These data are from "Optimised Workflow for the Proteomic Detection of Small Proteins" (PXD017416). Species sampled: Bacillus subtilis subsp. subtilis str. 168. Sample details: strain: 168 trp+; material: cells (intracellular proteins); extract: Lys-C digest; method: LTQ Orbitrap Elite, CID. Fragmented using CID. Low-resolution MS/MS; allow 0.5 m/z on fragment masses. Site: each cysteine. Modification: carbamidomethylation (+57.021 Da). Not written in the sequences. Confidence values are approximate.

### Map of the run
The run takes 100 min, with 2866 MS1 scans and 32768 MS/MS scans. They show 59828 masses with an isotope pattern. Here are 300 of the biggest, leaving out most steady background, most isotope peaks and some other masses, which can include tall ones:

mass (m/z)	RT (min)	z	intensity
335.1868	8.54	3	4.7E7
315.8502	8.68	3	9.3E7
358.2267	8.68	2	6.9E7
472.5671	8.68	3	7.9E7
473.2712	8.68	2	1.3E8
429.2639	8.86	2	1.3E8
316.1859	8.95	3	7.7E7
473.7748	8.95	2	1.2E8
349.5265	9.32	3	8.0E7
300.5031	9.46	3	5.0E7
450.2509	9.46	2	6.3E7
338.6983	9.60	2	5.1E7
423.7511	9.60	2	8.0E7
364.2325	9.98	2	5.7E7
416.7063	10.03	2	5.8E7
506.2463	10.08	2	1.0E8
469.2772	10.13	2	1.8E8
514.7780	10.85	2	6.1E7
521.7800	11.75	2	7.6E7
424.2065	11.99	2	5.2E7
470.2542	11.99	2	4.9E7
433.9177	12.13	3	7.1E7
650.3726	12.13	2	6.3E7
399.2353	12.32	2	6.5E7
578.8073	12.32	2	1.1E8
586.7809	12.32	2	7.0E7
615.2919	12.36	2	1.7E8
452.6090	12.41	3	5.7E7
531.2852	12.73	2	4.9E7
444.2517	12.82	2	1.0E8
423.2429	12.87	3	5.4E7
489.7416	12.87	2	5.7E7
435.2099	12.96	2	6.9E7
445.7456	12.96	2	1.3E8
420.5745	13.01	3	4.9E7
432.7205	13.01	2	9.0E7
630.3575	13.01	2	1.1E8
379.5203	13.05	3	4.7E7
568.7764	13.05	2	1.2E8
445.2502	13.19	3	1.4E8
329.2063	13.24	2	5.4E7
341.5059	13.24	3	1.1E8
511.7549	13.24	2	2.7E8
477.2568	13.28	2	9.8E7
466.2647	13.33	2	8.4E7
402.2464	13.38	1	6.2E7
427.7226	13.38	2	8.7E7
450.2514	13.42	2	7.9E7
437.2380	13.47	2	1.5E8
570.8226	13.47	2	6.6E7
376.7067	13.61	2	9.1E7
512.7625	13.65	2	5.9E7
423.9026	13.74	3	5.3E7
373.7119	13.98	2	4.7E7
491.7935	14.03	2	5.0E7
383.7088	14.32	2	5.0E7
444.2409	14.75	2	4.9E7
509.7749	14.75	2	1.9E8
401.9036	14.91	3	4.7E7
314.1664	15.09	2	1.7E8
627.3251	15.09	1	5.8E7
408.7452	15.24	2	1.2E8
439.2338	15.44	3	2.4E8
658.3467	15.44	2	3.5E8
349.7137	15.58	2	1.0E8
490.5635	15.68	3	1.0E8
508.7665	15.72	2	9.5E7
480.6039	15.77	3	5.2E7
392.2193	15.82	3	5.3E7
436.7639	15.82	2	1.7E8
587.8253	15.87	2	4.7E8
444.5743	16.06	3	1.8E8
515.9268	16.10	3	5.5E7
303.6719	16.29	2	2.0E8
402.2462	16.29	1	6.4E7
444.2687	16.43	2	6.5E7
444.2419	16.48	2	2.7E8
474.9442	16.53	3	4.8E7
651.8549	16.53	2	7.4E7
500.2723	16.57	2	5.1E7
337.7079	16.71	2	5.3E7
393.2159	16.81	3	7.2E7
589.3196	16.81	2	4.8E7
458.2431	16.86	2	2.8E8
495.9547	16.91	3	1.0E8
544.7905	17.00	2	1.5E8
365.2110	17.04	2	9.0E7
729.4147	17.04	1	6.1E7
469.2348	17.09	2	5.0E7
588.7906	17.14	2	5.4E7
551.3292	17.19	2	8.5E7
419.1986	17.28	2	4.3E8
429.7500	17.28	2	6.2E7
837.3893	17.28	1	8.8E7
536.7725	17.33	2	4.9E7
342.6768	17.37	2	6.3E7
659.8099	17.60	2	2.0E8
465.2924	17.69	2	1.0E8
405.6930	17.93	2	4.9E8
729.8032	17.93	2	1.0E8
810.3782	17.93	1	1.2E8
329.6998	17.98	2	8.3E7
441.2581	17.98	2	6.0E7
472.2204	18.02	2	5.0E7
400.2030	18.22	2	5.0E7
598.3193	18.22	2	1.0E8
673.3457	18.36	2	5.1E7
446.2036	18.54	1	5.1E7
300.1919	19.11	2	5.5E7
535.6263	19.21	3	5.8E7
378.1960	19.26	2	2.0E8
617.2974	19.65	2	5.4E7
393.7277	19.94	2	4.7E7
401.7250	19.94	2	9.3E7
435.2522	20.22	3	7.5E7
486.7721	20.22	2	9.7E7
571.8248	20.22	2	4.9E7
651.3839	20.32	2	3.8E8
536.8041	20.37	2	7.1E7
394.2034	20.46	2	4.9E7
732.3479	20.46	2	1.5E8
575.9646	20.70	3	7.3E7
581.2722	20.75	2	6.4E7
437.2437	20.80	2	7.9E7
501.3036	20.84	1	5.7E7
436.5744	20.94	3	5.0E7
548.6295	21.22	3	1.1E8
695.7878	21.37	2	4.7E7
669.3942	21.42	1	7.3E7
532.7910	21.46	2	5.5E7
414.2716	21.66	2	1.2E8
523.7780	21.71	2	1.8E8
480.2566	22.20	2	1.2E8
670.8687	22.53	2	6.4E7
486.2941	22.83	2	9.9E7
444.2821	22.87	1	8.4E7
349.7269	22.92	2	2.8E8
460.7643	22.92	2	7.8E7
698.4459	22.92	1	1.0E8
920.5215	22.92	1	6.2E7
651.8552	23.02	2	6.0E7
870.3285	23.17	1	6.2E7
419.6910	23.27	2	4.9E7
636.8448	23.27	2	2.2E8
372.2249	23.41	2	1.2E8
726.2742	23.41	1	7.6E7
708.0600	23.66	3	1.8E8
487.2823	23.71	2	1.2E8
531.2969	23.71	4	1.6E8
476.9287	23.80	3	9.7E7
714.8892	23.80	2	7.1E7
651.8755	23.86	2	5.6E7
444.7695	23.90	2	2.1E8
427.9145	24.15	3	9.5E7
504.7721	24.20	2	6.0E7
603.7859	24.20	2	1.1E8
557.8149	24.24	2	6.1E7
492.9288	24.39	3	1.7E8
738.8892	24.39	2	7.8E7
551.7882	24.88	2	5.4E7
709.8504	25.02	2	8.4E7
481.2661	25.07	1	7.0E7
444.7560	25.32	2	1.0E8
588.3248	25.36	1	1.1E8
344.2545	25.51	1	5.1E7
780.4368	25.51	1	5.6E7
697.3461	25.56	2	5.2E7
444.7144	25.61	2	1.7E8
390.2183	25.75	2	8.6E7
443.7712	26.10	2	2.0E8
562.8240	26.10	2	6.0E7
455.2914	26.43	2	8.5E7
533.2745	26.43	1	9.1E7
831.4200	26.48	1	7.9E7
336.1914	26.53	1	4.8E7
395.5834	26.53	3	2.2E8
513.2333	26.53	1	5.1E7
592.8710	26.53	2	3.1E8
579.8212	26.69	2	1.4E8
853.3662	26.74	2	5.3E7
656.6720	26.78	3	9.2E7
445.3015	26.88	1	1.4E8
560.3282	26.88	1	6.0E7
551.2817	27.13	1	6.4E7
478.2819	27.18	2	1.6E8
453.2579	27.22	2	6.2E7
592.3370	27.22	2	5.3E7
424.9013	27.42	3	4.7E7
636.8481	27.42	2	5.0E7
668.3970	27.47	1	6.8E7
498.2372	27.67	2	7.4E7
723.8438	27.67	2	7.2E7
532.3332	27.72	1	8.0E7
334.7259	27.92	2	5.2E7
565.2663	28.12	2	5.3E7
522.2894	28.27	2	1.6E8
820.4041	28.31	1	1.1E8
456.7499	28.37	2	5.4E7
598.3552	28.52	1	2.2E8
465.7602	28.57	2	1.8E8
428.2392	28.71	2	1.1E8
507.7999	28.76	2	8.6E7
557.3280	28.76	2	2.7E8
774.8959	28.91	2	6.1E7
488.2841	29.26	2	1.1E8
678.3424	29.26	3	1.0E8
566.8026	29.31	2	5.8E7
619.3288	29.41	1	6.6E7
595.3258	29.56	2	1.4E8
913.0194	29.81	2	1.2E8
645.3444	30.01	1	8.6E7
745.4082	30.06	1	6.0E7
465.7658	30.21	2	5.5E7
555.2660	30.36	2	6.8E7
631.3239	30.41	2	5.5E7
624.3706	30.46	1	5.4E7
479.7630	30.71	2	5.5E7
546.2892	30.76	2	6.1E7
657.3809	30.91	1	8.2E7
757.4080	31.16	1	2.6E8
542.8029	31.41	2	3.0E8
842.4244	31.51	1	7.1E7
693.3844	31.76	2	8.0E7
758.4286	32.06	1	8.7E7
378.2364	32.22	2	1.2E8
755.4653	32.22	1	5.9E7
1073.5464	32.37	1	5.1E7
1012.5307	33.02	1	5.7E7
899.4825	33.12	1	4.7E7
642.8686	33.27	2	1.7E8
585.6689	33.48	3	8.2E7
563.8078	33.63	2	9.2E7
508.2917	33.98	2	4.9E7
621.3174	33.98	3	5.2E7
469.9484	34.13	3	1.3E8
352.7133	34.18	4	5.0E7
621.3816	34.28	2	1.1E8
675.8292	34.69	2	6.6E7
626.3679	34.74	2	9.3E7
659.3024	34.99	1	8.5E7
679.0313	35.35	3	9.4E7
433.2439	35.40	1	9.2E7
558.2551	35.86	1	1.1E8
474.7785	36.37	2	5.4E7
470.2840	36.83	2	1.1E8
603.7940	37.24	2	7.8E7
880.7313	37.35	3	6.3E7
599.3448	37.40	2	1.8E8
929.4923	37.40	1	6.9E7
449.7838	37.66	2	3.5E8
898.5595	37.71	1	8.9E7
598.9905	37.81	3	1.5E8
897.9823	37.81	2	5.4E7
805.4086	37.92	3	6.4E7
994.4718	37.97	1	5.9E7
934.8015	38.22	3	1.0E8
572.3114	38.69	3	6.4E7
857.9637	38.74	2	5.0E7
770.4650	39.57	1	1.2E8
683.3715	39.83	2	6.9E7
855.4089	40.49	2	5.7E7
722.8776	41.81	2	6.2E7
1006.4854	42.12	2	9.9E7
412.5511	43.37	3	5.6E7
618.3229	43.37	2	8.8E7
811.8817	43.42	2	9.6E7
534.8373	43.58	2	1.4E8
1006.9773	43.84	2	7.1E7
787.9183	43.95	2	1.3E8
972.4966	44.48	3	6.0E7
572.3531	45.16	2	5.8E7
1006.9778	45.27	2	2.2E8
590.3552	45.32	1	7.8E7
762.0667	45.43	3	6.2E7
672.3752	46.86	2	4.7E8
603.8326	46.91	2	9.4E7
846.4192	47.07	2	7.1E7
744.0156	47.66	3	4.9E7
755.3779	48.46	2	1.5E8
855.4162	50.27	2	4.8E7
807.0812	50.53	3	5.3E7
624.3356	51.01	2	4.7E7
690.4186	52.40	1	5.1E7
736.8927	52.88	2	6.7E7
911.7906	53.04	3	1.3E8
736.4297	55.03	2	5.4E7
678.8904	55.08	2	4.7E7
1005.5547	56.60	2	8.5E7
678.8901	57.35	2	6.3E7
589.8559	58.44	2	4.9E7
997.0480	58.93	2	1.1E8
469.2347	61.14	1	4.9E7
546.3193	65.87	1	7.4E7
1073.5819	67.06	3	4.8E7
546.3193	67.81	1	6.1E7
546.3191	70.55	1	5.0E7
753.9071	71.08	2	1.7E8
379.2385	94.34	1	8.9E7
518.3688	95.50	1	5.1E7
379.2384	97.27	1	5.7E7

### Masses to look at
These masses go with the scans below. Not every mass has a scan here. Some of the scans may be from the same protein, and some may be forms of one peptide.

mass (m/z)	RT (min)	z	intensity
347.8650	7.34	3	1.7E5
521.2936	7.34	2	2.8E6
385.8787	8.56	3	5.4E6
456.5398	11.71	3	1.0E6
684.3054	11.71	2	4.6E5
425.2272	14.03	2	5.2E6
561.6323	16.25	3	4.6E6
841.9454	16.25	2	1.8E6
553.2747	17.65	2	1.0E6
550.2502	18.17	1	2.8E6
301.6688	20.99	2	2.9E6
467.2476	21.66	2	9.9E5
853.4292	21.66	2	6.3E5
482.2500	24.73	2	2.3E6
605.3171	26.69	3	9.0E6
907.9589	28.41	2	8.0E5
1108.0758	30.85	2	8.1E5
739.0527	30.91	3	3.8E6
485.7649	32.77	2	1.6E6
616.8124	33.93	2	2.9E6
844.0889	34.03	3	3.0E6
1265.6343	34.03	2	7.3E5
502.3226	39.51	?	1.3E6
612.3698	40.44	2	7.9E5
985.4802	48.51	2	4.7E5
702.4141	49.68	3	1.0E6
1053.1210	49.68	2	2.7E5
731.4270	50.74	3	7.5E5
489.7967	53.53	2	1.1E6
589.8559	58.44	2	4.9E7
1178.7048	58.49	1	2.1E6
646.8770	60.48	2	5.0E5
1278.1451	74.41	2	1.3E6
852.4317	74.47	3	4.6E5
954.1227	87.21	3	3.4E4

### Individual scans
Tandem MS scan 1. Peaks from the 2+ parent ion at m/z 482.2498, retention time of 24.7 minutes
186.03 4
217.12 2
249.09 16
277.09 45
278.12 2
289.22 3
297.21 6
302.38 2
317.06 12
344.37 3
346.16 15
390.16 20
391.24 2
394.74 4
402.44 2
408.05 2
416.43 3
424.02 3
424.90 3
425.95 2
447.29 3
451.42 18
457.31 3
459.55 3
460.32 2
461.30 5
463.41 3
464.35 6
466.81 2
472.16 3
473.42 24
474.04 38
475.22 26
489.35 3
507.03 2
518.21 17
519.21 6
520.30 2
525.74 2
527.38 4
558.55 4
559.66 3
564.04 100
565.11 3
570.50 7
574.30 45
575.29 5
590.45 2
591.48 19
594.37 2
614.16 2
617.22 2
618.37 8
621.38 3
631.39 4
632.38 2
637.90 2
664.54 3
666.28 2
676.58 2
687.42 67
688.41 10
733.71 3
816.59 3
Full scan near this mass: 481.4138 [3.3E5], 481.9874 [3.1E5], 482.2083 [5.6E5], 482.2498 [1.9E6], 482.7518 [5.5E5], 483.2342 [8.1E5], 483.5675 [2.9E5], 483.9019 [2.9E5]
Peptide: FEIVEGNR
How sure: 99%
Peak identities: 249.09 (a2), 277.09 (b2), 289.22 (y2), 346.16 (y3), 390.16 (b3), 391.24 (b3 M+1), 457.31 (y4-H2O), 461.30 (a4), 473.42 (precursor-H2O(2+)), 474.04 (precursor-NH3(2+)), 475.22 (y4), 489.35 (b4), 574.30 (y5), 575.29 (y5 M+1), 618.37 (b5), 687.42 (y6), 688.41 (y6 M+1)

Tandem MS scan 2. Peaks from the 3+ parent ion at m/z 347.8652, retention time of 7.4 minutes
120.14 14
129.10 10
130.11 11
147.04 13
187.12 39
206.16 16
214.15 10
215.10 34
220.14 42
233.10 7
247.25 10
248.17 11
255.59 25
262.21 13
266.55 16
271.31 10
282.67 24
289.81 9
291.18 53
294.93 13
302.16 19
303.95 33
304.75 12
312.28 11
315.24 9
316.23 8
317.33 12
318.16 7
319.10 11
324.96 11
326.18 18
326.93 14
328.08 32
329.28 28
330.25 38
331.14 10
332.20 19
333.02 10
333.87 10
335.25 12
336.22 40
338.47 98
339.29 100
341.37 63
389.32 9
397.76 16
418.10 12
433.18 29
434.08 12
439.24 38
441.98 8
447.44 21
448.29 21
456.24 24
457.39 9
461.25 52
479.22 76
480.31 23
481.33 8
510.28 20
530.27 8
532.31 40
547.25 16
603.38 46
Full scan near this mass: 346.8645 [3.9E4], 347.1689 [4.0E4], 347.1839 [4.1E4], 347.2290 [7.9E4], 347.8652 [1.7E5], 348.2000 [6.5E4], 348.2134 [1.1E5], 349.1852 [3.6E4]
Peptide: RGPQAANVTK
How sure: 99%
Peak identities: 129.10 (a1 or y1-H2O), 130.11 (y1-NH3), 147.04 (y1), 214.15 (b2), 220.14 (b4(2+)), 248.17 (y2), 255.59 (b5(2+)), 291.18 (b6(2+)), 302.16 (y6(2+)), 397.76 (b8(2+)), 439.24 (b4), 461.25 (y4), 510.28 (b5), 532.31 (y5), 603.38 (y6)

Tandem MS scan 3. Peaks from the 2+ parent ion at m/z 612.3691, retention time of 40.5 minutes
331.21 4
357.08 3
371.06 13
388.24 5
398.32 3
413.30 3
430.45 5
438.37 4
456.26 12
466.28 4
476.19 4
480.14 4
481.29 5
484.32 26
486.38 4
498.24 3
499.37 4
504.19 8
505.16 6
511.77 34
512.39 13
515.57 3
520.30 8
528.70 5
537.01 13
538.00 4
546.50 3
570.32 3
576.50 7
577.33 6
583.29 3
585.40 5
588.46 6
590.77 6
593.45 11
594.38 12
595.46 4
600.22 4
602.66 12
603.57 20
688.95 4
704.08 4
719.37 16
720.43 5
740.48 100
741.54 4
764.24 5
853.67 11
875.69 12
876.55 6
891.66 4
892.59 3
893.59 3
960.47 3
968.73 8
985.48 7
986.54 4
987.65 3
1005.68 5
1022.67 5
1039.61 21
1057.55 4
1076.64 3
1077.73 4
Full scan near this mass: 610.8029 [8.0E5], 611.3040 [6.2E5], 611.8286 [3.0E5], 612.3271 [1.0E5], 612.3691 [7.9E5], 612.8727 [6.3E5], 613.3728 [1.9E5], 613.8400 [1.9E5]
Peptide: LAADIPNVVAIK
How sure: 99%
Peak identities: 331.21 (y3), 371.06 (b4 or y7(2+)), 413.30 (y4-NH3), 430.45 (y4), 456.26 (a5), 466.28 (b5-H2O), 484.32 (b5), 512.39 (y5-NH3), 603.57 (precursor-H2O(2+)), 740.48 (y7), 741.54 (y7 M+1), 853.67 (y8), 875.69 (b9-H2O), 893.59 (b9), 968.73 (y9), 1022.67 (y10-NH3), 1039.61 (y10), 1077.73 (b11)

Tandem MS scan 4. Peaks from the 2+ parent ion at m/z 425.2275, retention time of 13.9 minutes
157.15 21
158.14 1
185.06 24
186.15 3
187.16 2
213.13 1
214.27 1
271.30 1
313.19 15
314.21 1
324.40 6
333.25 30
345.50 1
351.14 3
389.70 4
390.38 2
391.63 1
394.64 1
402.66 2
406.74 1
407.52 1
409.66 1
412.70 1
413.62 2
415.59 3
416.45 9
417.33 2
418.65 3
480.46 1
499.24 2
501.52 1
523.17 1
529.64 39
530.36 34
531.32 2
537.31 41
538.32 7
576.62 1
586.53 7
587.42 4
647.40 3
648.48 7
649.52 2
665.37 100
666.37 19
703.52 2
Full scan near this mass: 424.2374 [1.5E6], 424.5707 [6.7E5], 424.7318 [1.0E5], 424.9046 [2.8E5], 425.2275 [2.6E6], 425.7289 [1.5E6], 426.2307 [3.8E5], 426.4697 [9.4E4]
Peptide: AIQGEGFK
How sure: 99%
Peak identities: 157.15 (a2), 185.06 (b2), 313.19 (b3), 333.25 (y6(2+) or y3-H2O), 351.14 (y3), 389.70 (y7(2+)), 416.45 (precursor-H2O(2+)), 499.24 (b5), 537.31 (y5), 647.40 (y6-H2O), 665.37 (y6), 666.37 (y6 M+1)

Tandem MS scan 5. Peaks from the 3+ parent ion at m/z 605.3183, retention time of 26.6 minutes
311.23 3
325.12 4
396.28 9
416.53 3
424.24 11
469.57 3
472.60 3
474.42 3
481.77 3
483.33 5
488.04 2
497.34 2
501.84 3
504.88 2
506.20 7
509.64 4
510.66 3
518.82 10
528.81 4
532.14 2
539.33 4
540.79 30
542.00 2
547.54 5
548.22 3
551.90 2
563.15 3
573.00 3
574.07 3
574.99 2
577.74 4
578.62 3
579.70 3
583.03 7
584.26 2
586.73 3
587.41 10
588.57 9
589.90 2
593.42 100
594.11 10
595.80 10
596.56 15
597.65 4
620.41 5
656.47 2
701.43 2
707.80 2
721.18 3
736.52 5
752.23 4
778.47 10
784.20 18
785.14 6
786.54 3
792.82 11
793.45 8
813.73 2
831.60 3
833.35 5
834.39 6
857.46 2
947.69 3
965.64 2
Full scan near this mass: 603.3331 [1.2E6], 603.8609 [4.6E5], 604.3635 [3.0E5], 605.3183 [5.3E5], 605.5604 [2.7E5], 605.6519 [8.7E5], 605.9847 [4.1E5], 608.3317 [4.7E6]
Peptide: EVN(deam)GRVPVIAGTGSNNTK
How sure: 80%
Next best: EVNGR(cit)VPVIAGTGSNNTK, 10%
These differ only in where the modification sits.
Peak identities (top candidate): 518.82 (b10(2+)), 656.47 (b6), 778.47 (y8), 784.20 (b16(2+)), 793.45 (y16(2+)), 965.64 (b9)

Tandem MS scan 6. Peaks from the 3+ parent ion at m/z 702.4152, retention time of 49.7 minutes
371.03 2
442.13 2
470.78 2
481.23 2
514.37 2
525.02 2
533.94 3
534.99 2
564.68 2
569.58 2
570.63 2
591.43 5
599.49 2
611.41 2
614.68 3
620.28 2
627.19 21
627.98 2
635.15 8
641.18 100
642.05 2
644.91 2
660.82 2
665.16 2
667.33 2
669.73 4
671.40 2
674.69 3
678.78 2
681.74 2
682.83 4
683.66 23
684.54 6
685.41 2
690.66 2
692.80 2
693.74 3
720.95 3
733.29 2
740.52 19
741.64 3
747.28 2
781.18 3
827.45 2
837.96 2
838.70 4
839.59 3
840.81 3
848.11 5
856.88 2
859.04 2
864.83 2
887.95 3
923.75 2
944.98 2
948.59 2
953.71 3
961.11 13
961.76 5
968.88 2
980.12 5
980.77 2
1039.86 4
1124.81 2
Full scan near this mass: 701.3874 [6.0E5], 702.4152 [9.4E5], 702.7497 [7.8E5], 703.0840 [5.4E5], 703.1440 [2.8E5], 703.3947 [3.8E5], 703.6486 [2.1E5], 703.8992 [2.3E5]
Peptide: LAPETTIRLAADIPNVVAIK
How sure: 99%
Peak identities: 533.94 (b10(2+)), 569.58 (b11(2+)), 627.19 (b12(2+)), 641.18 (y18(3+)), 683.66 (b13(2+)), 740.52 (y7), 741.64 (y7 M+1), 838.70 (b16(2+)), 848.11 (y16(2+)), 961.11 (y18(2+)), 980.12 (b19(2+))

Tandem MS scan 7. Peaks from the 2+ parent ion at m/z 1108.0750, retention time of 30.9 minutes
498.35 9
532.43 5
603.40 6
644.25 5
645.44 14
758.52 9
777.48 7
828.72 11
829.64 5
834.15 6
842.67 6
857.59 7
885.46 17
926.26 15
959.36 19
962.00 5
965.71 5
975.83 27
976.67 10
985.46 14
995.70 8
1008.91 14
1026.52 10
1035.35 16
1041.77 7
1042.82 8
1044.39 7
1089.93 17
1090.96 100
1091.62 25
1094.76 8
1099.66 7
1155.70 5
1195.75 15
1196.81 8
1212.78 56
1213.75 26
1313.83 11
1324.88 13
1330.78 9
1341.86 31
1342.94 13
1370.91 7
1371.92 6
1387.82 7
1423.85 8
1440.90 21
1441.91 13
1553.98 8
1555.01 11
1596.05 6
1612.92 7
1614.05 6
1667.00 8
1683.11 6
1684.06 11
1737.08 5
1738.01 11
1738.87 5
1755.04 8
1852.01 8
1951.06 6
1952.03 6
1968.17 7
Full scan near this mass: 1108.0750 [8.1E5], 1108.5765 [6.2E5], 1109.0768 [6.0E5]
Relative to scan 2, this peptide measures about 1173.56 Da heavier. Shared peaks include scan 2's y5 and y6. Shifted by that mass: scan 2's b2 to 1387.82 (b13 here), b4 to 1612.92 (b15 here), b5 to 1684.06 (b16 here).
Peptide: QAVSFEIVEGNRGPQAANVTK
How sure: 99%
Peak identities: 532.43 (y5), 603.40 (y6), 644.25 (b6-H2O), 645.44 (b6-NH3), 758.52 (b7-NH3), 777.48 (y15(2+)), 828.72 (y8), 829.64 (y8 M+1), 857.59 (b8-NH3), 885.46 (y9), 959.36 (y18(2+)), 975.83 (a9 or b19-H2O(2+)), 985.46 (b9-H2O), 1008.91 (y19(2+)), 1035.35 (b20(2+) or y20-H2O(2+)), 1041.77 (y10), 1042.82 (b10-H2O), 1044.39 (y20(2+)), 1155.70 (y11), 1195.75 (y12-NH3), 1196.81 (y12-NH3 M+1), 1212.78 (y12), 1213.75 (y12 M+1), 1313.83 (b12-NH3), 1324.88 (y13-NH3), 1330.78 (b12), 1341.86 (y13), 1342.94 (y13 M+1), 1370.91 (b13-NH3), 1371.92 (b13-NH3 M+1), 1387.82 (b13), 1423.85 (y14-NH3), 1440.90 (y14), 1441.91 (y14 M+1), 1553.98 (y15), 1596.05 (b15-NH3), 1612.92 (b15), 1614.05 (b15 M+1), 1667.00 (b16-NH3), 1683.11 (y16), 1684.06 (b16), 1737.08 (b17-H2O), 1738.01 (b17-NH3), 1738.87 (b17-NH3 M+1), 1755.04 (b17), 1852.01 (b18-NH3), 1951.06 (b19-NH3), 1952.03 (b19-NH3 M+1), 1968.17 (b19)

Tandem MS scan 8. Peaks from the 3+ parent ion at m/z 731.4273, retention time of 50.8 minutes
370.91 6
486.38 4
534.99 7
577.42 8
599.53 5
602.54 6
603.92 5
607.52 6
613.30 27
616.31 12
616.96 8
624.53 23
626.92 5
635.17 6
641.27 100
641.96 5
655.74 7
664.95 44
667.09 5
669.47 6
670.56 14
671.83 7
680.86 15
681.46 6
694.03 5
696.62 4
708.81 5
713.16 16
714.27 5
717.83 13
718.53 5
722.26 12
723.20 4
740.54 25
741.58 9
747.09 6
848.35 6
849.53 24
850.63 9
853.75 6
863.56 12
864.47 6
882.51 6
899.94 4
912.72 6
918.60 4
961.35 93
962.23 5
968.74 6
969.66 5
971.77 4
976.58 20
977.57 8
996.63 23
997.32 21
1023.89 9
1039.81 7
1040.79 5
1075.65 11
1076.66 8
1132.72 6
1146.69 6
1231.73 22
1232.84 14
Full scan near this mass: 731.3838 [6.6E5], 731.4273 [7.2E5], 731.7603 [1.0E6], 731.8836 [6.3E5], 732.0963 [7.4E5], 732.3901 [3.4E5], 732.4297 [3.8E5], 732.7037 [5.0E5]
Relative to scan 6, the neutral mass is about 87.04 Da heavier. The peaks in common include scan 6's y7, y18(2+) and y18(3+). Moved by the same mass, divided by the ion's charge: scan 6's b10(2+) to 577.42 (b11(2+) here), b11(2+) to 613.30 (b12(2+) here), b12(2+) to 670.56 (b13(2+) here), b19(2+) to 1023.89 (b20(2+) here).
Peptide: SLAPETTIRLAADIPNVVAIK
How sure: 99%
Peak identities: 577.42 (b11(2+)), 613.30 (b12(2+)), 641.27 (y18(3+)), 664.95 (y19(3+)), 670.56 (b13(2+)), 717.83 (b14-H2O(2+)), 740.54 (y7), 741.58 (y7 M+1), 747.09 (y14(2+)), 853.75 (y8), 912.72 (y17(2+)), 961.35 (y18(2+)), 968.74 (y9), 996.63 (y19(2+)), 1023.89 (b20(2+)), 1039.81 (y10), 1040.79 (y10 M+1)

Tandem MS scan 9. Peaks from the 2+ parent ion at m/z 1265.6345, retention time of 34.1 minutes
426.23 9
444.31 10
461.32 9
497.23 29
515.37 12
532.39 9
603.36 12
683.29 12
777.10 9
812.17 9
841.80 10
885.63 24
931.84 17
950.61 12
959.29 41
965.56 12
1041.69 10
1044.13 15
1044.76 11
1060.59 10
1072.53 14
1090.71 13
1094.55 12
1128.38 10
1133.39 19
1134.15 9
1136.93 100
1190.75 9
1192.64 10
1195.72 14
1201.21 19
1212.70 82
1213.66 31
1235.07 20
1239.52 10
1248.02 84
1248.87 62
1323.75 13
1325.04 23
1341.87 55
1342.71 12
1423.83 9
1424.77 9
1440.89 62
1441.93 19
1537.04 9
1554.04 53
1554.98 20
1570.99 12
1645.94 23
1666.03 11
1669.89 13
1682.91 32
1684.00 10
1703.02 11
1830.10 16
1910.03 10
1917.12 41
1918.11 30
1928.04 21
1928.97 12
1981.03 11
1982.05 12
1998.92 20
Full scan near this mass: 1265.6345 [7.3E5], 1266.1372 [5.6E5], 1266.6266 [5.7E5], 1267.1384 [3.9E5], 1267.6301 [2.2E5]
Against scan 7, this peptide measures about 315.12 Da heavier. The peaks in common include scan 7's y10, y12, y13, y14, y15, y16, y18(2+) and y20(2+). Moved by the same mass: scan 7's b12 to 1645.94 (b15 here), b13 to 1703.02 (b16 here), b15 to 1928.04 (b18 here).
Peptide: EEGQAVSFEIVEGNRGPQAANVTK
How sure: 99%
Peak identities: 426.23 (b4-H2O), 444.31 (b4), 461.32 (y4), 515.37 (b5), 532.39 (y5), 603.36 (y6), 885.63 (y9), 959.29 (y18(2+)), 1041.69 (y10), 1044.13 (y20(2+)), 1072.53 (b10-H2O), 1090.71 (b10), 1136.93 (y22(2+)), 1195.72 (y12-NH3), 1201.21 (y23(2+)), 1212.70 (y12), 1213.66 (y12 M+1), 1341.87 (y13), 1342.71 (y13 M+1), 1423.83 (y14-NH3), 1424.77 (y14-NH3 M+1), 1440.89 (y14), 1441.93 (y14 M+1), 1537.04 (y15-NH3), 1554.04 (y15), 1554.98 (y15 M+1), 1645.94 (b15), 1666.03 (y16-NH3), 1682.91 (y16), 1684.00 (y16 M+1), 1703.02 (b16), 1830.10 (y17), 1910.03 (b18-H2O), 1917.12 (y18), 1918.11 (y18 M+1), 1928.04 (b18), 1928.97 (b18 M+1), 1981.03 (b19-H2O)

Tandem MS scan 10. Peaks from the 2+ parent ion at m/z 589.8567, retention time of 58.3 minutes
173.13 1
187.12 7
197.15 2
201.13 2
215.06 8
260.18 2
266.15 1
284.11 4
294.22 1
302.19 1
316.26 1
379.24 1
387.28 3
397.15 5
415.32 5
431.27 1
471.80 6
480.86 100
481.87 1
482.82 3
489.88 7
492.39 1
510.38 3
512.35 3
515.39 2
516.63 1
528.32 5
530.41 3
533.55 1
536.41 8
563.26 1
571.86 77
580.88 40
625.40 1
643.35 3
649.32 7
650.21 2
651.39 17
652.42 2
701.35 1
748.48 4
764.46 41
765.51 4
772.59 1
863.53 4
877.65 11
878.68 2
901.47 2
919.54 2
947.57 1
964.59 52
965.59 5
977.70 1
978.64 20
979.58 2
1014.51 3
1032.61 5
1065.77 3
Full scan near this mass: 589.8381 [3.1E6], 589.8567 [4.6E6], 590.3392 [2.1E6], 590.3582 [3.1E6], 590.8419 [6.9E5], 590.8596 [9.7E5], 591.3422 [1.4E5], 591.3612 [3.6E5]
Peptide: LSTLIDYLLK
How sure: 99%
Peak identities: 260.18 (y2), 284.11 (b3-H2O), 387.28 (a4), 397.15 (b4-H2O), 415.32 (b4), 480.86 (y8-H2O(2+)), 489.88 (y8(2+)), 510.38 (b5-H2O), 528.32 (b5), 536.41 (y4), 580.88 (precursor-H2O(2+)), 643.35 (b6), 651.39 (y5), 652.42 (y5 M+1), 764.46 (y6), 765.51 (y6 M+1), 877.65 (y7), 878.68 (y7 M+1), 919.54 (b8), 978.64 (y8), 979.58 (y8 M+1), 1014.51 (b9-H2O), 1032.61 (b9), 1065.77 (y9)

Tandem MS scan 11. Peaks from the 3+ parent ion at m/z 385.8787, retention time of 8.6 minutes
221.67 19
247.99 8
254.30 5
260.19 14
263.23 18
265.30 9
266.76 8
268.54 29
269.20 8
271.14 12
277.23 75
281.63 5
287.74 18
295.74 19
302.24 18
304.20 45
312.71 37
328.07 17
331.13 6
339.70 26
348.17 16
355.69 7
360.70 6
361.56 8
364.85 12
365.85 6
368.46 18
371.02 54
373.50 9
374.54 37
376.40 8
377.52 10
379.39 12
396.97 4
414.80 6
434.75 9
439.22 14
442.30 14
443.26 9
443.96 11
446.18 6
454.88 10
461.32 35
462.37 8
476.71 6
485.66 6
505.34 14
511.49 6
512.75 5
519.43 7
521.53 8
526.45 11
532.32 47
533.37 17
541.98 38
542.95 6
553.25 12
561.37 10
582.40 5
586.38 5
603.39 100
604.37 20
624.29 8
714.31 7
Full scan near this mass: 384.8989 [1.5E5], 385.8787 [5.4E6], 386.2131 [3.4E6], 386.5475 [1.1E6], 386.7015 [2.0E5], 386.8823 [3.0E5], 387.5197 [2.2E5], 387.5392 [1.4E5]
Against scan 2, the neutral mass is about 114.04 Da heavier. The peaks in common include scan 2's y2, y4, y5, y6 and y6(2+). Shifted by that mass, divided by the ion's charge: scan 2's b2 to 328.07 (b3 here), b4 to 553.25 (b5 here), b4(2+) to 277.23 (b5(2+) here), b5 to 624.29 (b6 here), b5(2+) to 312.71 (b6(2+) here).
Peptide: NRGPQAANVTK
How sure: 99%
Peak identities: 247.99 (y2), 266.76 (y5(2+)), 271.14 (b2), 277.23 (b5(2+)), 302.24 (y6(2+)), 312.71 (b6(2+)), 328.07 (b3), 348.17 (b7(2+) or y10(3+)), 414.80 (y8(2+)), 454.88 (b9(2+)), 461.32 (y4), 462.37 (y4 M+1), 505.34 (b10(2+)), 521.53 (y10(2+)), 532.32 (y5), 533.37 (y5 M+1), 553.25 (b5), 603.39 (y6), 604.37 (y6 M+1), 624.29 (b6)

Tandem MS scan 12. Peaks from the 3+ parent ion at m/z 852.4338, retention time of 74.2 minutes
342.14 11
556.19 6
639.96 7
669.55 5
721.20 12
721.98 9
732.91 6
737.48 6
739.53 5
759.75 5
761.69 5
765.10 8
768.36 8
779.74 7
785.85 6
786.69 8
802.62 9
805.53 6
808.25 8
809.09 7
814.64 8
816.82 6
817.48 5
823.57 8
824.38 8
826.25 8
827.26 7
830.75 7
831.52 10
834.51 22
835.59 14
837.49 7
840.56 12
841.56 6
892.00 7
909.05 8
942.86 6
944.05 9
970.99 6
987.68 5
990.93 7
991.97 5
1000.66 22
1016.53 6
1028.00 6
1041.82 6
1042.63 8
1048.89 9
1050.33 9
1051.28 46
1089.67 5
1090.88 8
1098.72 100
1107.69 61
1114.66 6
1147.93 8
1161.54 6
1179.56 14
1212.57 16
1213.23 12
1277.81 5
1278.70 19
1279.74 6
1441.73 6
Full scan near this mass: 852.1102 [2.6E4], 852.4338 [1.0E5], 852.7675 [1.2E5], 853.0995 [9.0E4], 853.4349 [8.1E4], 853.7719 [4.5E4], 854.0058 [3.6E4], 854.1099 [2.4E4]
Peptide: IIAETPEDFYVYSGDDALTLPIL
How sure: 90%
Peak identities: 342.14 (y3), 639.96 (b11(2+)), 669.55 (y6), 721.20 (b12(2+)), 765.10 (b13(2+)), 837.49 (y8-H2O), 944.05 (b17(2+)), 1000.66 (b18(2+)), 1016.53 (b9), 1051.28 (b19(2+)), 1098.72 (b20-H2O(2+)), 1107.69 (b20(2+)), 1114.66 (y11), 1161.54 (b10-H2O), 1179.56 (b10), 1212.57 (b22(2+)), 1277.81 (y12), 1278.70 (b11), 1279.74 (b11 M+1), 1441.73 (b12)

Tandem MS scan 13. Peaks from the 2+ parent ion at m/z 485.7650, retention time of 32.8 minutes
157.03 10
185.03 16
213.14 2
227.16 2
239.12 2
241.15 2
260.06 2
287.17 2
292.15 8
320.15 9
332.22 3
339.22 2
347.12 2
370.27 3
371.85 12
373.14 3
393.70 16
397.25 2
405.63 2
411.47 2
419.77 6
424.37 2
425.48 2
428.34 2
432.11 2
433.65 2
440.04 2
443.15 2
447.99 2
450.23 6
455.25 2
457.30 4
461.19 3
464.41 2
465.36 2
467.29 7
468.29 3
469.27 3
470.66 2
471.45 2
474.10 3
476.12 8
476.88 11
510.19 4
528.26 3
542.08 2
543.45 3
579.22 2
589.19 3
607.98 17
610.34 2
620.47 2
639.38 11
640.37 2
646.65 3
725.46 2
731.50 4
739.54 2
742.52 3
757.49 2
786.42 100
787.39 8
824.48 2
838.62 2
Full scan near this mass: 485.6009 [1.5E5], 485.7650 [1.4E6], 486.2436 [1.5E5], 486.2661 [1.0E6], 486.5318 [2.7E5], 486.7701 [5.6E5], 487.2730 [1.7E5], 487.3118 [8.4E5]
Peptide: ALFEYTVK
How sure: 99%
Peak identities: 157.03 (a2), 185.03 (b2), 320.15 (y5(2+)), 332.22 (b3), 347.12 (y3), 393.70 (y6(2+)), 443.15 (b4-H2O), 461.19 (b4), 476.88 (precursor-H2O(2+)), 510.19 (y4), 639.38 (y5), 640.37 (y5 M+1), 725.46 (b6), 786.42 (y6), 787.39 (y6 M+1), 824.48 (b7)

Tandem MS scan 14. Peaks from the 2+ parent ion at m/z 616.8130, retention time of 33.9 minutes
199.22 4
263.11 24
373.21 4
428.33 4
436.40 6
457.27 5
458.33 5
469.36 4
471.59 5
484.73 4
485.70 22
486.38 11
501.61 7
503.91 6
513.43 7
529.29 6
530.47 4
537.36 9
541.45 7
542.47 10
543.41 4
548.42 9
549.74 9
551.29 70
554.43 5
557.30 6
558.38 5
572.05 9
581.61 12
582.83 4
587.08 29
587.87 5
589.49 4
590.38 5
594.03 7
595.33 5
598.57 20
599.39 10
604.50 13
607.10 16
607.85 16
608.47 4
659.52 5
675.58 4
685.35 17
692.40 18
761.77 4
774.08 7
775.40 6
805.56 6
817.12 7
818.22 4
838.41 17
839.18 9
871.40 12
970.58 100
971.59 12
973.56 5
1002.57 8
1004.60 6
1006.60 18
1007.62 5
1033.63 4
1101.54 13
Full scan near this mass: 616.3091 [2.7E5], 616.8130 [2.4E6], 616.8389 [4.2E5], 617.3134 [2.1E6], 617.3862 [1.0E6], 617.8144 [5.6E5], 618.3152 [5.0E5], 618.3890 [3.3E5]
Peptide: KAEEAGVDAVML
How sure: 99%
Peak identities: 263.11 (y2), 458.33 (b4), 485.70 (b10(2+)), 529.29 (b5), 548.42 (y5), 551.29 (b11(2+)), 607.85 (precursor-H2O(2+)), 685.35 (b7), 775.40 (y8), 871.40 (b9), 970.58 (b10), 971.59 (b10 M+1), 1033.63 (y10), 1101.54 (b11)

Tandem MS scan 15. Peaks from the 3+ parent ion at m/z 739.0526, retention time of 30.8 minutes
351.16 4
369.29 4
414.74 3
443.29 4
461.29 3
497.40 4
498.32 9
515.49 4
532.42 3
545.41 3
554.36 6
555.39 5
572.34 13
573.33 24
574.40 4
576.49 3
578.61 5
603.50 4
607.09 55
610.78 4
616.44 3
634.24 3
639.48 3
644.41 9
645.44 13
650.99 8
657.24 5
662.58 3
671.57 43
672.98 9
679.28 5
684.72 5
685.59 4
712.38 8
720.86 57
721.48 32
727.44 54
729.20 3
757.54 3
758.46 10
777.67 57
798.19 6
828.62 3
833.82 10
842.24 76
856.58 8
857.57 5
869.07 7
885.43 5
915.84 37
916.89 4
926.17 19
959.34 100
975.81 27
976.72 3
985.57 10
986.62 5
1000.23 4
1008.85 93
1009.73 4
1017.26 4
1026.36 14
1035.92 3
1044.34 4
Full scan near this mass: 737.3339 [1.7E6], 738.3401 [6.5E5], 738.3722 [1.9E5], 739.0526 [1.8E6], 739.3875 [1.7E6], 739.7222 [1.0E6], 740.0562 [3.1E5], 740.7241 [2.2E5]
Same neutral mass as scan 7, at another charge and at about the same time. Shared peaks include scan 7's y5, y9, y15(2+), y18(2+) and y19(2+).
Peptide: QAVSFEIVEGNRGPQAANVTK
How sure: 99%
Peak identities: 461.29 (y4), 532.42 (y5), 607.09 (y12(2+)), 644.41 (b6-H2O), 671.57 (y13(2+)), 672.98 (y19(3+)), 720.86 (y14(2+)), 758.46 (b7-NH3), 777.67 (y15(2+)), 842.24 (y16(2+) or b16(2+)), 885.43 (y9), 915.84 (y17(2+)), 926.17 (b18-H2O(2+)), 959.34 (y18(2+)), 985.57 (b9-H2O), 986.62 (b9-H2O M+1), 1008.85 (y19(2+))

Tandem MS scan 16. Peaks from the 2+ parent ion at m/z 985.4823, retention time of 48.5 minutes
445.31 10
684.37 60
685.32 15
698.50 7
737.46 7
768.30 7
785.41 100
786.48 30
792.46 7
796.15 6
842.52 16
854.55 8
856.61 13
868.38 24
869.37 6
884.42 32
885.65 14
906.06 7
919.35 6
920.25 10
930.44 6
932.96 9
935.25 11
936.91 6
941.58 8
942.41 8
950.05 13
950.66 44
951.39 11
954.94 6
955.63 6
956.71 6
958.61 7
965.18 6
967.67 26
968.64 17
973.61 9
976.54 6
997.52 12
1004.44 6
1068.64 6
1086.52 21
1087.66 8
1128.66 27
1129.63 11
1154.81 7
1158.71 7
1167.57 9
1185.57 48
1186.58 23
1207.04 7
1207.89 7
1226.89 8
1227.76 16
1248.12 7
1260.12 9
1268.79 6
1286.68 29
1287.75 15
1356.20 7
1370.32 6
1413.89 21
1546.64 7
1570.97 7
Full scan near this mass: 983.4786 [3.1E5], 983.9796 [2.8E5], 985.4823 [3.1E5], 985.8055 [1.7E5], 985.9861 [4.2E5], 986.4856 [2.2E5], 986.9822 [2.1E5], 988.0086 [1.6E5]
Peptide: AEEAGVDAVMLVTPYYNK
How sure: 99%
Peak identities: 684.37 (y5), 685.32 (y5 M+1), 768.30 (y6-NH3), 785.41 (y6), 786.48 (y6 M+1), 842.52 (b9), 884.42 (y7), 950.05 (y17(2+)), 955.63 (b10-H2O), 973.61 (b10), 976.54 (precursor-H2O(2+)), 997.52 (y8), 1068.64 (b11-H2O), 1086.52 (b11), 1087.66 (b11 M+1), 1128.66 (y9), 1129.63 (y9 M+1), 1167.57 (b12-H2O), 1185.57 (b12), 1186.58 (b12 M+1), 1227.76 (y10), 1268.79 (b13-H2O), 1286.68 (b13), 1287.75 (b13 M+1), 1413.89 (y12), 1546.64 (b15)

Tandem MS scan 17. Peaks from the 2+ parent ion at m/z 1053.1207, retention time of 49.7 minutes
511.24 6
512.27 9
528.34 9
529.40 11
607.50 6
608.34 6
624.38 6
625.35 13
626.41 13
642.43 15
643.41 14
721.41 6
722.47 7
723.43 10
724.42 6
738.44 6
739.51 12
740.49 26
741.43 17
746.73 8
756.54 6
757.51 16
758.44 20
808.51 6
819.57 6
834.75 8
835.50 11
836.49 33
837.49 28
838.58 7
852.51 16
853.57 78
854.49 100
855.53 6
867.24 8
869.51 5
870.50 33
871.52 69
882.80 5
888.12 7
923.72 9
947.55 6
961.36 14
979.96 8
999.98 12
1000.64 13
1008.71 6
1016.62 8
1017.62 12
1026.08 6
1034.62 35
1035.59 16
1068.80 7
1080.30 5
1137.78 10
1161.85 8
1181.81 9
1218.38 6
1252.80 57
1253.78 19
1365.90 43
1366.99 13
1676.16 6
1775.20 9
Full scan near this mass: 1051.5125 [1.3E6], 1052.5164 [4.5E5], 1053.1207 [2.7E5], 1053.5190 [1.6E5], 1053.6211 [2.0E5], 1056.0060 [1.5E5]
Compared with scan 8, the neutral mass is about 87.03 Da lighter. The peaks in common include that scan's y7, y8 and y18(2+).
Peptide: LAPETTIRLAADIPNVVAIK
How sure: 99%
Peak identities: 512.27 (b5), 529.40 (y5), 625.35 (y6-H2O), 643.41 (y6), 722.47 (y7-H2O), 723.43 (y7-NH3), 724.42 (y7-NH3 M+1), 740.49 (y7), 835.50 (y8-H2O), 853.57 (y8), 854.49 (a8), 888.12 (b17(2+)), 923.72 (b18(2+)), 961.36 (y18(2+)), 1137.78 (b11), 1252.80 (b12), 1253.78 (b12 M+1), 1365.90 (b13), 1366.99 (b13 M+1), 1676.16 (b16)

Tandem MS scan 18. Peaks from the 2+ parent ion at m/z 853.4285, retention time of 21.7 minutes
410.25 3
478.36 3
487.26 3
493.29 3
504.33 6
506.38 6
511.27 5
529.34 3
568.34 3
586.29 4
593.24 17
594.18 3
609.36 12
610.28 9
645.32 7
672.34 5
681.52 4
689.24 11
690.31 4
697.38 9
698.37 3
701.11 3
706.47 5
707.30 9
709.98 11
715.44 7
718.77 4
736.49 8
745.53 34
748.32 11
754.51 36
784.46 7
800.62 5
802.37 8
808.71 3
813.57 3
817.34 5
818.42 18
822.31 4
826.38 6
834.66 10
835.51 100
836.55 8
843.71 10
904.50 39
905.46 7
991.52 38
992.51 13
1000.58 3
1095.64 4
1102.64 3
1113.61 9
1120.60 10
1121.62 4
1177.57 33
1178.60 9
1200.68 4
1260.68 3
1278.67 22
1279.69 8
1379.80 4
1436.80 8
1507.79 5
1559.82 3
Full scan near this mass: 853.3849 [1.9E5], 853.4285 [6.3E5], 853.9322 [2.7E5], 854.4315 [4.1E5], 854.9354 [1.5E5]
Peptide: VVAGTTGESPTLSTEEK
How sure: 99%
Peak identities: 410.25 (b5-H2O), 506.38 (y4), 511.27 (b6-H2O), 529.34 (b6), 568.34 (b7-H2O), 586.29 (b7), 593.24 (y5), 594.18 (y5 M+1), 697.38 (b8-H2O), 706.47 (y6), 709.98 (y14-H2O(2+)), 715.44 (b8), 718.77 (y14(2+)), 745.53 (y15-H2O(2+)), 754.51 (y15(2+)), 784.46 (b9-H2O), 802.37 (b9), 904.50 (y8), 905.46 (y8 M+1), 991.52 (y9), 992.51 (y9 M+1), 1000.58 (b11), 1095.64 (b12-H2O), 1102.64 (y10-H2O), 1113.61 (b12), 1120.60 (y10), 1121.62 (y10 M+1), 1177.57 (y11), 1178.60 (y11 M+1), 1200.68 (b13), 1260.68 (y12-H2O), 1278.67 (y12), 1279.69 (y12 M+1), 1379.80 (y13), 1436.80 (y14), 1507.79 (y15), 1559.82 (b16)

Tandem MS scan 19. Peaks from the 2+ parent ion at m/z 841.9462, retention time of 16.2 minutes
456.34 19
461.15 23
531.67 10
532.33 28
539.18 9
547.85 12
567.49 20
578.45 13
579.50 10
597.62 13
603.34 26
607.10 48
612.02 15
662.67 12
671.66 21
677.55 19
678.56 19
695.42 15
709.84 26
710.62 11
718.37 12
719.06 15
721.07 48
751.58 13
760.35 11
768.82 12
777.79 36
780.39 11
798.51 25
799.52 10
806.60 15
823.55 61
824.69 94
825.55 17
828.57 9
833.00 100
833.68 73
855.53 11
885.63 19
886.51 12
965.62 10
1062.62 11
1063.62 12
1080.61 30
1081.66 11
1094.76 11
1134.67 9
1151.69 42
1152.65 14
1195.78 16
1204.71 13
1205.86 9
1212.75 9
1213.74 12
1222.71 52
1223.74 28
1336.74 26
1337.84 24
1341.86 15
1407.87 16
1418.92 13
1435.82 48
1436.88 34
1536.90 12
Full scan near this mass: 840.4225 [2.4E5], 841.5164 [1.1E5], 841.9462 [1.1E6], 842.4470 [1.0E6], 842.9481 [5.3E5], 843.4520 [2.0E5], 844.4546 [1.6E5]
Relative to scan 11, the neutral mass is about 527.26 Da heavier. Recurring here: scan 11's y5 and y6. Shifted by that mass: that scan's b2 to 798.51 (b7 here), b3 to 855.53 (b8 here), b5 to 1080.61 (b10 here), b6 to 1151.69 (b11 here).
Peptide: EIVEGNRGPQAANVTK
How sure: 99%
Peak identities: 532.33 (y5), 578.45 (y11(2+)), 603.34 (y6), 607.10 (y12(2+)), 612.02 (b12(2+)), 671.66 (y13(2+)), 721.07 (y14(2+)), 777.79 (y15(2+)), 780.39 (b7-H2O), 798.51 (b7), 799.52 (b7 M+1), 828.57 (y8), 833.00 (precursor-H2O(2+)), 855.53 (b8), 885.63 (y9), 886.51 (y9 M+1), 1062.62 (b10-H2O), 1063.62 (b10-NH3), 1080.61 (b10), 1081.66 (b10 M+1), 1134.67 (b11-NH3), 1151.69 (b11), 1152.65 (b11 M+1), 1204.71 (b12-H2O), 1205.86 (b12-H2O M+1), 1212.75 (y12), 1222.71 (b12), 1223.74 (b12 M+1), 1336.74 (b13), 1337.84 (b13 M+1), 1341.86 (y13), 1435.82 (b14), 1436.88 (b14 M+1), 1536.90 (b15 or y15-NH3)

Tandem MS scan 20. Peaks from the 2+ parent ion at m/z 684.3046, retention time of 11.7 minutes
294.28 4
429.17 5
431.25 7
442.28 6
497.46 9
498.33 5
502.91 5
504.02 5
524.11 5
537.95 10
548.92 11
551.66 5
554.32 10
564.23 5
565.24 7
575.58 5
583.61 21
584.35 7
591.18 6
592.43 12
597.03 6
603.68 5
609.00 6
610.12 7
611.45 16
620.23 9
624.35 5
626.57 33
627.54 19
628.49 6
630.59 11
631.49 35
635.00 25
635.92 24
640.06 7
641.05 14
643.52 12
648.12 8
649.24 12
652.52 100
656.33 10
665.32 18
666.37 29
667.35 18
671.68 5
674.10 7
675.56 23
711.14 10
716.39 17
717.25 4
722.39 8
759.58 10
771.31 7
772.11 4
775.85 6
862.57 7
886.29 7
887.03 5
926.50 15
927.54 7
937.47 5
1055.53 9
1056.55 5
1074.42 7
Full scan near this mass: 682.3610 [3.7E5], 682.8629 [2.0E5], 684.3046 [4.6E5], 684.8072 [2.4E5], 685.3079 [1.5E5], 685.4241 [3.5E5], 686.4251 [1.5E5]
Peptide: PSQEGM(ox)YQHFK
How sure: 99%
Peak identities: 294.28 (y2), 431.25 (y3), 442.28 (b4), 537.95 (b9(2+)), 592.43 (y9(2+)), 611.45 (b10(2+)), 675.56 (precursor-H2O(2+)), 722.39 (y5), 926.50 (y7), 927.54 (y7 M+1), 937.47 (b8), 1055.53 (y8), 1074.42 (b9)

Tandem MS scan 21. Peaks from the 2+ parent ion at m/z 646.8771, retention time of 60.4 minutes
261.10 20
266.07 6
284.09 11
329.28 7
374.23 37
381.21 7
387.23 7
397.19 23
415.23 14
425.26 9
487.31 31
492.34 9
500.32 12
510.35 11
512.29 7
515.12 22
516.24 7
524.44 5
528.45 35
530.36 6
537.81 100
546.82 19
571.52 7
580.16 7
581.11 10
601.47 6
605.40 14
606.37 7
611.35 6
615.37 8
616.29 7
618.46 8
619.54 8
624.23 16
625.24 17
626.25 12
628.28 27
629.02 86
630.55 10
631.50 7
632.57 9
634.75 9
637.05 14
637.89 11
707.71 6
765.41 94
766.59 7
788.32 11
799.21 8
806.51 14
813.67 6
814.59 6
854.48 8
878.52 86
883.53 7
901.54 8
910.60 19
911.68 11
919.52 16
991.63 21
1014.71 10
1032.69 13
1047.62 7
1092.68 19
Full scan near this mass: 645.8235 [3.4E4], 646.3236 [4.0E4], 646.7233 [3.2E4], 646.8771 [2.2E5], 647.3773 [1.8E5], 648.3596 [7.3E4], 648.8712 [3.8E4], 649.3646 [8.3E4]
Against scan 10, the neutral mass is about 114.04 Da heavier. Recurring here: that scan's b4, b5, b8 and b9. Shifted by that mass: scan 10's y2 to 374.23 (y3 here), y5 to 765.41 (y6 here), y6 to 878.52 (y7 here), y7 to 991.63 (y8 here), y8 to 1092.68 (y9 here).
Peptide: LSTLIDYLLKN
How sure: 99%
Peak identities: 261.10 (y2), 284.09 (b3-H2O), 374.23 (y3), 387.23 (a4), 397.19 (b4-H2O), 415.23 (b4), 487.31 (y4), 500.32 (a5), 510.35 (b5-H2O), 528.45 (b5), 537.81 (y9-H2O(2+)), 546.82 (y9(2+)), 615.37 (a6), 765.41 (y6), 766.59 (y6 M+1), 806.51 (b7), 878.52 (y7), 901.54 (b8-H2O), 919.52 (b8), 991.63 (y8), 1032.69 (b9), 1092.68 (y9)

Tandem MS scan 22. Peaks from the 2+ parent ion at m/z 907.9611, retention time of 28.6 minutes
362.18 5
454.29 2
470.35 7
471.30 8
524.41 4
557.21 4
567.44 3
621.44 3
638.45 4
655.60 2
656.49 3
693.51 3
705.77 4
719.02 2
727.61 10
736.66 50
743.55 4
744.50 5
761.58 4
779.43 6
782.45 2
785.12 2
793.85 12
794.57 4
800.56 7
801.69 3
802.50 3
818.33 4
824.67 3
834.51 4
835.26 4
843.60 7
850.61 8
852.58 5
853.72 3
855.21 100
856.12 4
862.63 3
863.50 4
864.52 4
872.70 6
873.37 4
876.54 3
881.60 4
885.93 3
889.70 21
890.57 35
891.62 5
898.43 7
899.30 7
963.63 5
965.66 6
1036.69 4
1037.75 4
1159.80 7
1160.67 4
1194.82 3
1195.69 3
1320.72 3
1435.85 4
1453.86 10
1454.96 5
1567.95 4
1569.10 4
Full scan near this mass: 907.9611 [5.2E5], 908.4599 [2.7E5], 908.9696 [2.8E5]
Peptide: EVN(deam)GRVPVIAGTGSN(deam)NTK
How sure: 95%
Peak identities: 362.18 (y3), 621.44 (y6), 638.45 (b6-H2O), 656.49 (b6), 727.61 (b15(2+) or y15-H2O(2+)), 736.66 (y15(2+)), 779.43 (y8), 793.85 (y16(2+)), 824.67 (a8), 834.51 (b8-H2O), 843.60 (y17(2+)), 850.61 (y9), 852.58 (b8), 853.72 (b8 M+1), 963.63 (y10), 965.66 (b9), 1036.69 (b10), 1159.80 (y12), 1160.67 (y12 M+1), 1194.82 (b12), 1320.72 (b14-H2O), 1435.85 (b15-H2O), 1453.86 (b15), 1567.95 (b16)

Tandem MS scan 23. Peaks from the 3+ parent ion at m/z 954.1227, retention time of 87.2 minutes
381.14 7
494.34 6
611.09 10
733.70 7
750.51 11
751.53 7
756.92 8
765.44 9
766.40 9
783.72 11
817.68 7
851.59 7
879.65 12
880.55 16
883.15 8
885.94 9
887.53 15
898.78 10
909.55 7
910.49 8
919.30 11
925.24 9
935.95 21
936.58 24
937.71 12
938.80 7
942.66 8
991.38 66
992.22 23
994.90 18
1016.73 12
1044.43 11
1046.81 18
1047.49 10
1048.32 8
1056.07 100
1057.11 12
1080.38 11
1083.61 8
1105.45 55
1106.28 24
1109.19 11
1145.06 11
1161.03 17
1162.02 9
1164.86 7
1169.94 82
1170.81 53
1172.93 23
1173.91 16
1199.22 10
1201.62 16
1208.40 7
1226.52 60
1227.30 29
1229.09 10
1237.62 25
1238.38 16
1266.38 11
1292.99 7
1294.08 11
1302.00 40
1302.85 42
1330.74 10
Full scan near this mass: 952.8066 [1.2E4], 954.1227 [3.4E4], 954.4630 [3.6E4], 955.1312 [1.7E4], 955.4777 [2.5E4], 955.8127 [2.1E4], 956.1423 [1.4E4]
Peptide: GFGFIEVEGQ(deam)DDVFVHFSAIQGEGFK
How sure: 45%
Next best: GFGFIEVEGQDDVFVHFSAIQ(deam)GEGFK, 25%
These differ only in where the modification sits.
Peak identities (top candidate): 494.34 (a5), 611.09 (y11(2+)), 750.51 (b7), 751.53 (b7 M+1), 783.72 (y14(2+)), 851.59 (a8), 879.65 (b8), 898.78 (y16(2+)), 936.58 (y9 or b9), 991.38 (y18(2+)), 1056.07 (y19(2+)), 1083.61 (y10), 1105.45 (y20(2+)), 1169.94 (y21(2+)), 1226.52 (y22(2+))

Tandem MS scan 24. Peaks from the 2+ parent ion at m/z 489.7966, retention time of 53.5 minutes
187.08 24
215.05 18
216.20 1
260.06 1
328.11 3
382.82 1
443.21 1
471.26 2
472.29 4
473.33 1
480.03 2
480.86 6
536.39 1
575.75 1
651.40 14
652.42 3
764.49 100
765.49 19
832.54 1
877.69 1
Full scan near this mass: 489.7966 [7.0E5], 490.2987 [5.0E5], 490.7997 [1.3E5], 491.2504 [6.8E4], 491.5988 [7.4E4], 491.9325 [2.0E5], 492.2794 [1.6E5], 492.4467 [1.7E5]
Against scan 10, this peptide measures about 200.12 Da lighter. Shared peaks include that scan's y5 and y6. Shifted by that mass: scan 10's b4 to 215.05 (b2 here), b5 to 328.11 (b3 here), b9 to 832.54 (b7 here).
Peptide: TLIDYLLK
How sure: 99%
Peak identities: 187.08 (a2), 215.05 (b2), 328.11 (b3), 480.86 (precursor-H2O(2+)), 651.40 (y5), 652.42 (y5 M+1), 764.49 (y6), 765.49 (y6 M+1), 832.54 (b7)

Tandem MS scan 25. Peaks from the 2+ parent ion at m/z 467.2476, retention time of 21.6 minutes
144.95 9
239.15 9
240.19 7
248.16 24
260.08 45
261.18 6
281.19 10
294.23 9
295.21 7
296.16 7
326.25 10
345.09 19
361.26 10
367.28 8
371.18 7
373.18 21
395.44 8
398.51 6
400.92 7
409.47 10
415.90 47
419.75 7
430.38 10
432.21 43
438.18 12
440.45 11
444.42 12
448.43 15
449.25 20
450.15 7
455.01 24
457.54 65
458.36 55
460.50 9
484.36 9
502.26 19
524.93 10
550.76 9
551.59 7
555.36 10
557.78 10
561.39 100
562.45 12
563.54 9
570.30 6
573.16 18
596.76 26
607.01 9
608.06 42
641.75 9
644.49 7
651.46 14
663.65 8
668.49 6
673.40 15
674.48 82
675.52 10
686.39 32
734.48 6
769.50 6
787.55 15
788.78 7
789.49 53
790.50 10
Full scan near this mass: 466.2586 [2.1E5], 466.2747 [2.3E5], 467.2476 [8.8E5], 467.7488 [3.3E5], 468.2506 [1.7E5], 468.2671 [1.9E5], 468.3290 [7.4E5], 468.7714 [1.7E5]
Peptide: SGDLEAITK
How sure: 99%
Peak identities: 248.16 (y2), 260.08 (b3), 281.19 (y5(2+)), 361.26 (y3), 373.18 (b4), 395.44 (y7(2+)), 432.21 (y4), 502.26 (b5), 555.36 (b6-H2O), 561.39 (y5), 562.45 (y5 M+1), 573.16 (b6), 668.49 (b7-H2O), 674.48 (y6), 675.52 (y6 M+1), 686.39 (b7), 769.50 (b8-H2O), 787.55 (b8), 789.49 (y7), 790.50 (y7 M+1)

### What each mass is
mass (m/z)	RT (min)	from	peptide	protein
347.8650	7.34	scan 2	RGPQAANVTK	cspB
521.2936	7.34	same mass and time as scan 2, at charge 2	RGPQAANVTK	cspB
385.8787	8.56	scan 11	NRGPQAANVTK	cspB
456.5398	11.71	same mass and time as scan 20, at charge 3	PSQEGM(ox)YQHFK	dapA
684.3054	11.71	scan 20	PSQEGM(ox)YQHFK	dapA
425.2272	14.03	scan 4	AIQGEGFK	cspB
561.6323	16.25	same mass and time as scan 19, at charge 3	EIVEGNRGPQAANVTK	cspB
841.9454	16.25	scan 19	EIVEGNRGPQAANVTK	cspB
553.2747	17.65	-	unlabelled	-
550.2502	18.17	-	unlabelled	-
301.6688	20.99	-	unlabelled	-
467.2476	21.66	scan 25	SGDLEAITK	dapA
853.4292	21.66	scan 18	VVAGTTGESPTLSTEEK	dapA
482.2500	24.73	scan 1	FEIVEGNR	cspB (or a close relative)
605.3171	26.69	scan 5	EVN(deam)GRVPVIAGTGSNNTK (site uncertain)	dapA
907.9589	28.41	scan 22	EVN(deam)GRVPVIAGTGSN(deam)NTK	dapA
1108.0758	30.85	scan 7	QAVSFEIVEGNRGPQAANVTK	cspB
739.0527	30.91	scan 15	QAVSFEIVEGNRGPQAANVTK	cspB
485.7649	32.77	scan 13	ALFEYTVK	dapA
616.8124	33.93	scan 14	KAEEAGVDAVML	dapA
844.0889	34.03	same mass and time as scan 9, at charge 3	EEGQAVSFEIVEGNRGPQAANVTK	cspB
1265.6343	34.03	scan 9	EEGQAVSFEIVEGNRGPQAANVTK	cspB
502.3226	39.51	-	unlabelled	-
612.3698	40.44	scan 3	LAADIPNVVAIK	dapA
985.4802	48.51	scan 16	AEEAGVDAVMLVTPYYNK	dapA
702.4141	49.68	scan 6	LAPETTIRLAADIPNVVAIK	dapA
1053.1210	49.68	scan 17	LAPETTIRLAADIPNVVAIK	dapA
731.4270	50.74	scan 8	SLAPETTIRLAADIPNVVAIK	dapA
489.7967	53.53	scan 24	TLIDYLLK	dapA
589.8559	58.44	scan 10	LSTLIDYLLK	dapA
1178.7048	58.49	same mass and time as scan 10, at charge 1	LSTLIDYLLK	dapA
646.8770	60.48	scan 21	LSTLIDYLLKN	dapA
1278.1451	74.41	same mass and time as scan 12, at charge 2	IIAETPEDFYVYSGDDALTLPIL	dapA
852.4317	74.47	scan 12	IIAETPEDFYVYSGDDALTLPIL	dapA
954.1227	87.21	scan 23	GFGFIEVEGQ(deam)DDVFVHFSAIQGEGFK (only a guess)	cspB, if the peptide is right

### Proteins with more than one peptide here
- Scans 1, 2, 4, 7, 9, 11, 15 and 19: 7 peptides of Cold shock protein CspB (cspB, P32081). These scans cover residues 32-39 and 42-65 of its 67 residues. 1 of the peptides could also come from a close relative. Scan 23 may belong here too.
- Scans 3, 5, 6, 8, 10, 12, 13, 14, 16, 17, 18, 20, 21, 22, 24 and 25: 14 peptides of 4-hydroxy-tetrahydrodipicolinate synthase (dapA, Q04796). These scans cover residues 25-35, 41-57, 59-84, 92-121, 143-163 and 166-197 of its 290 residues.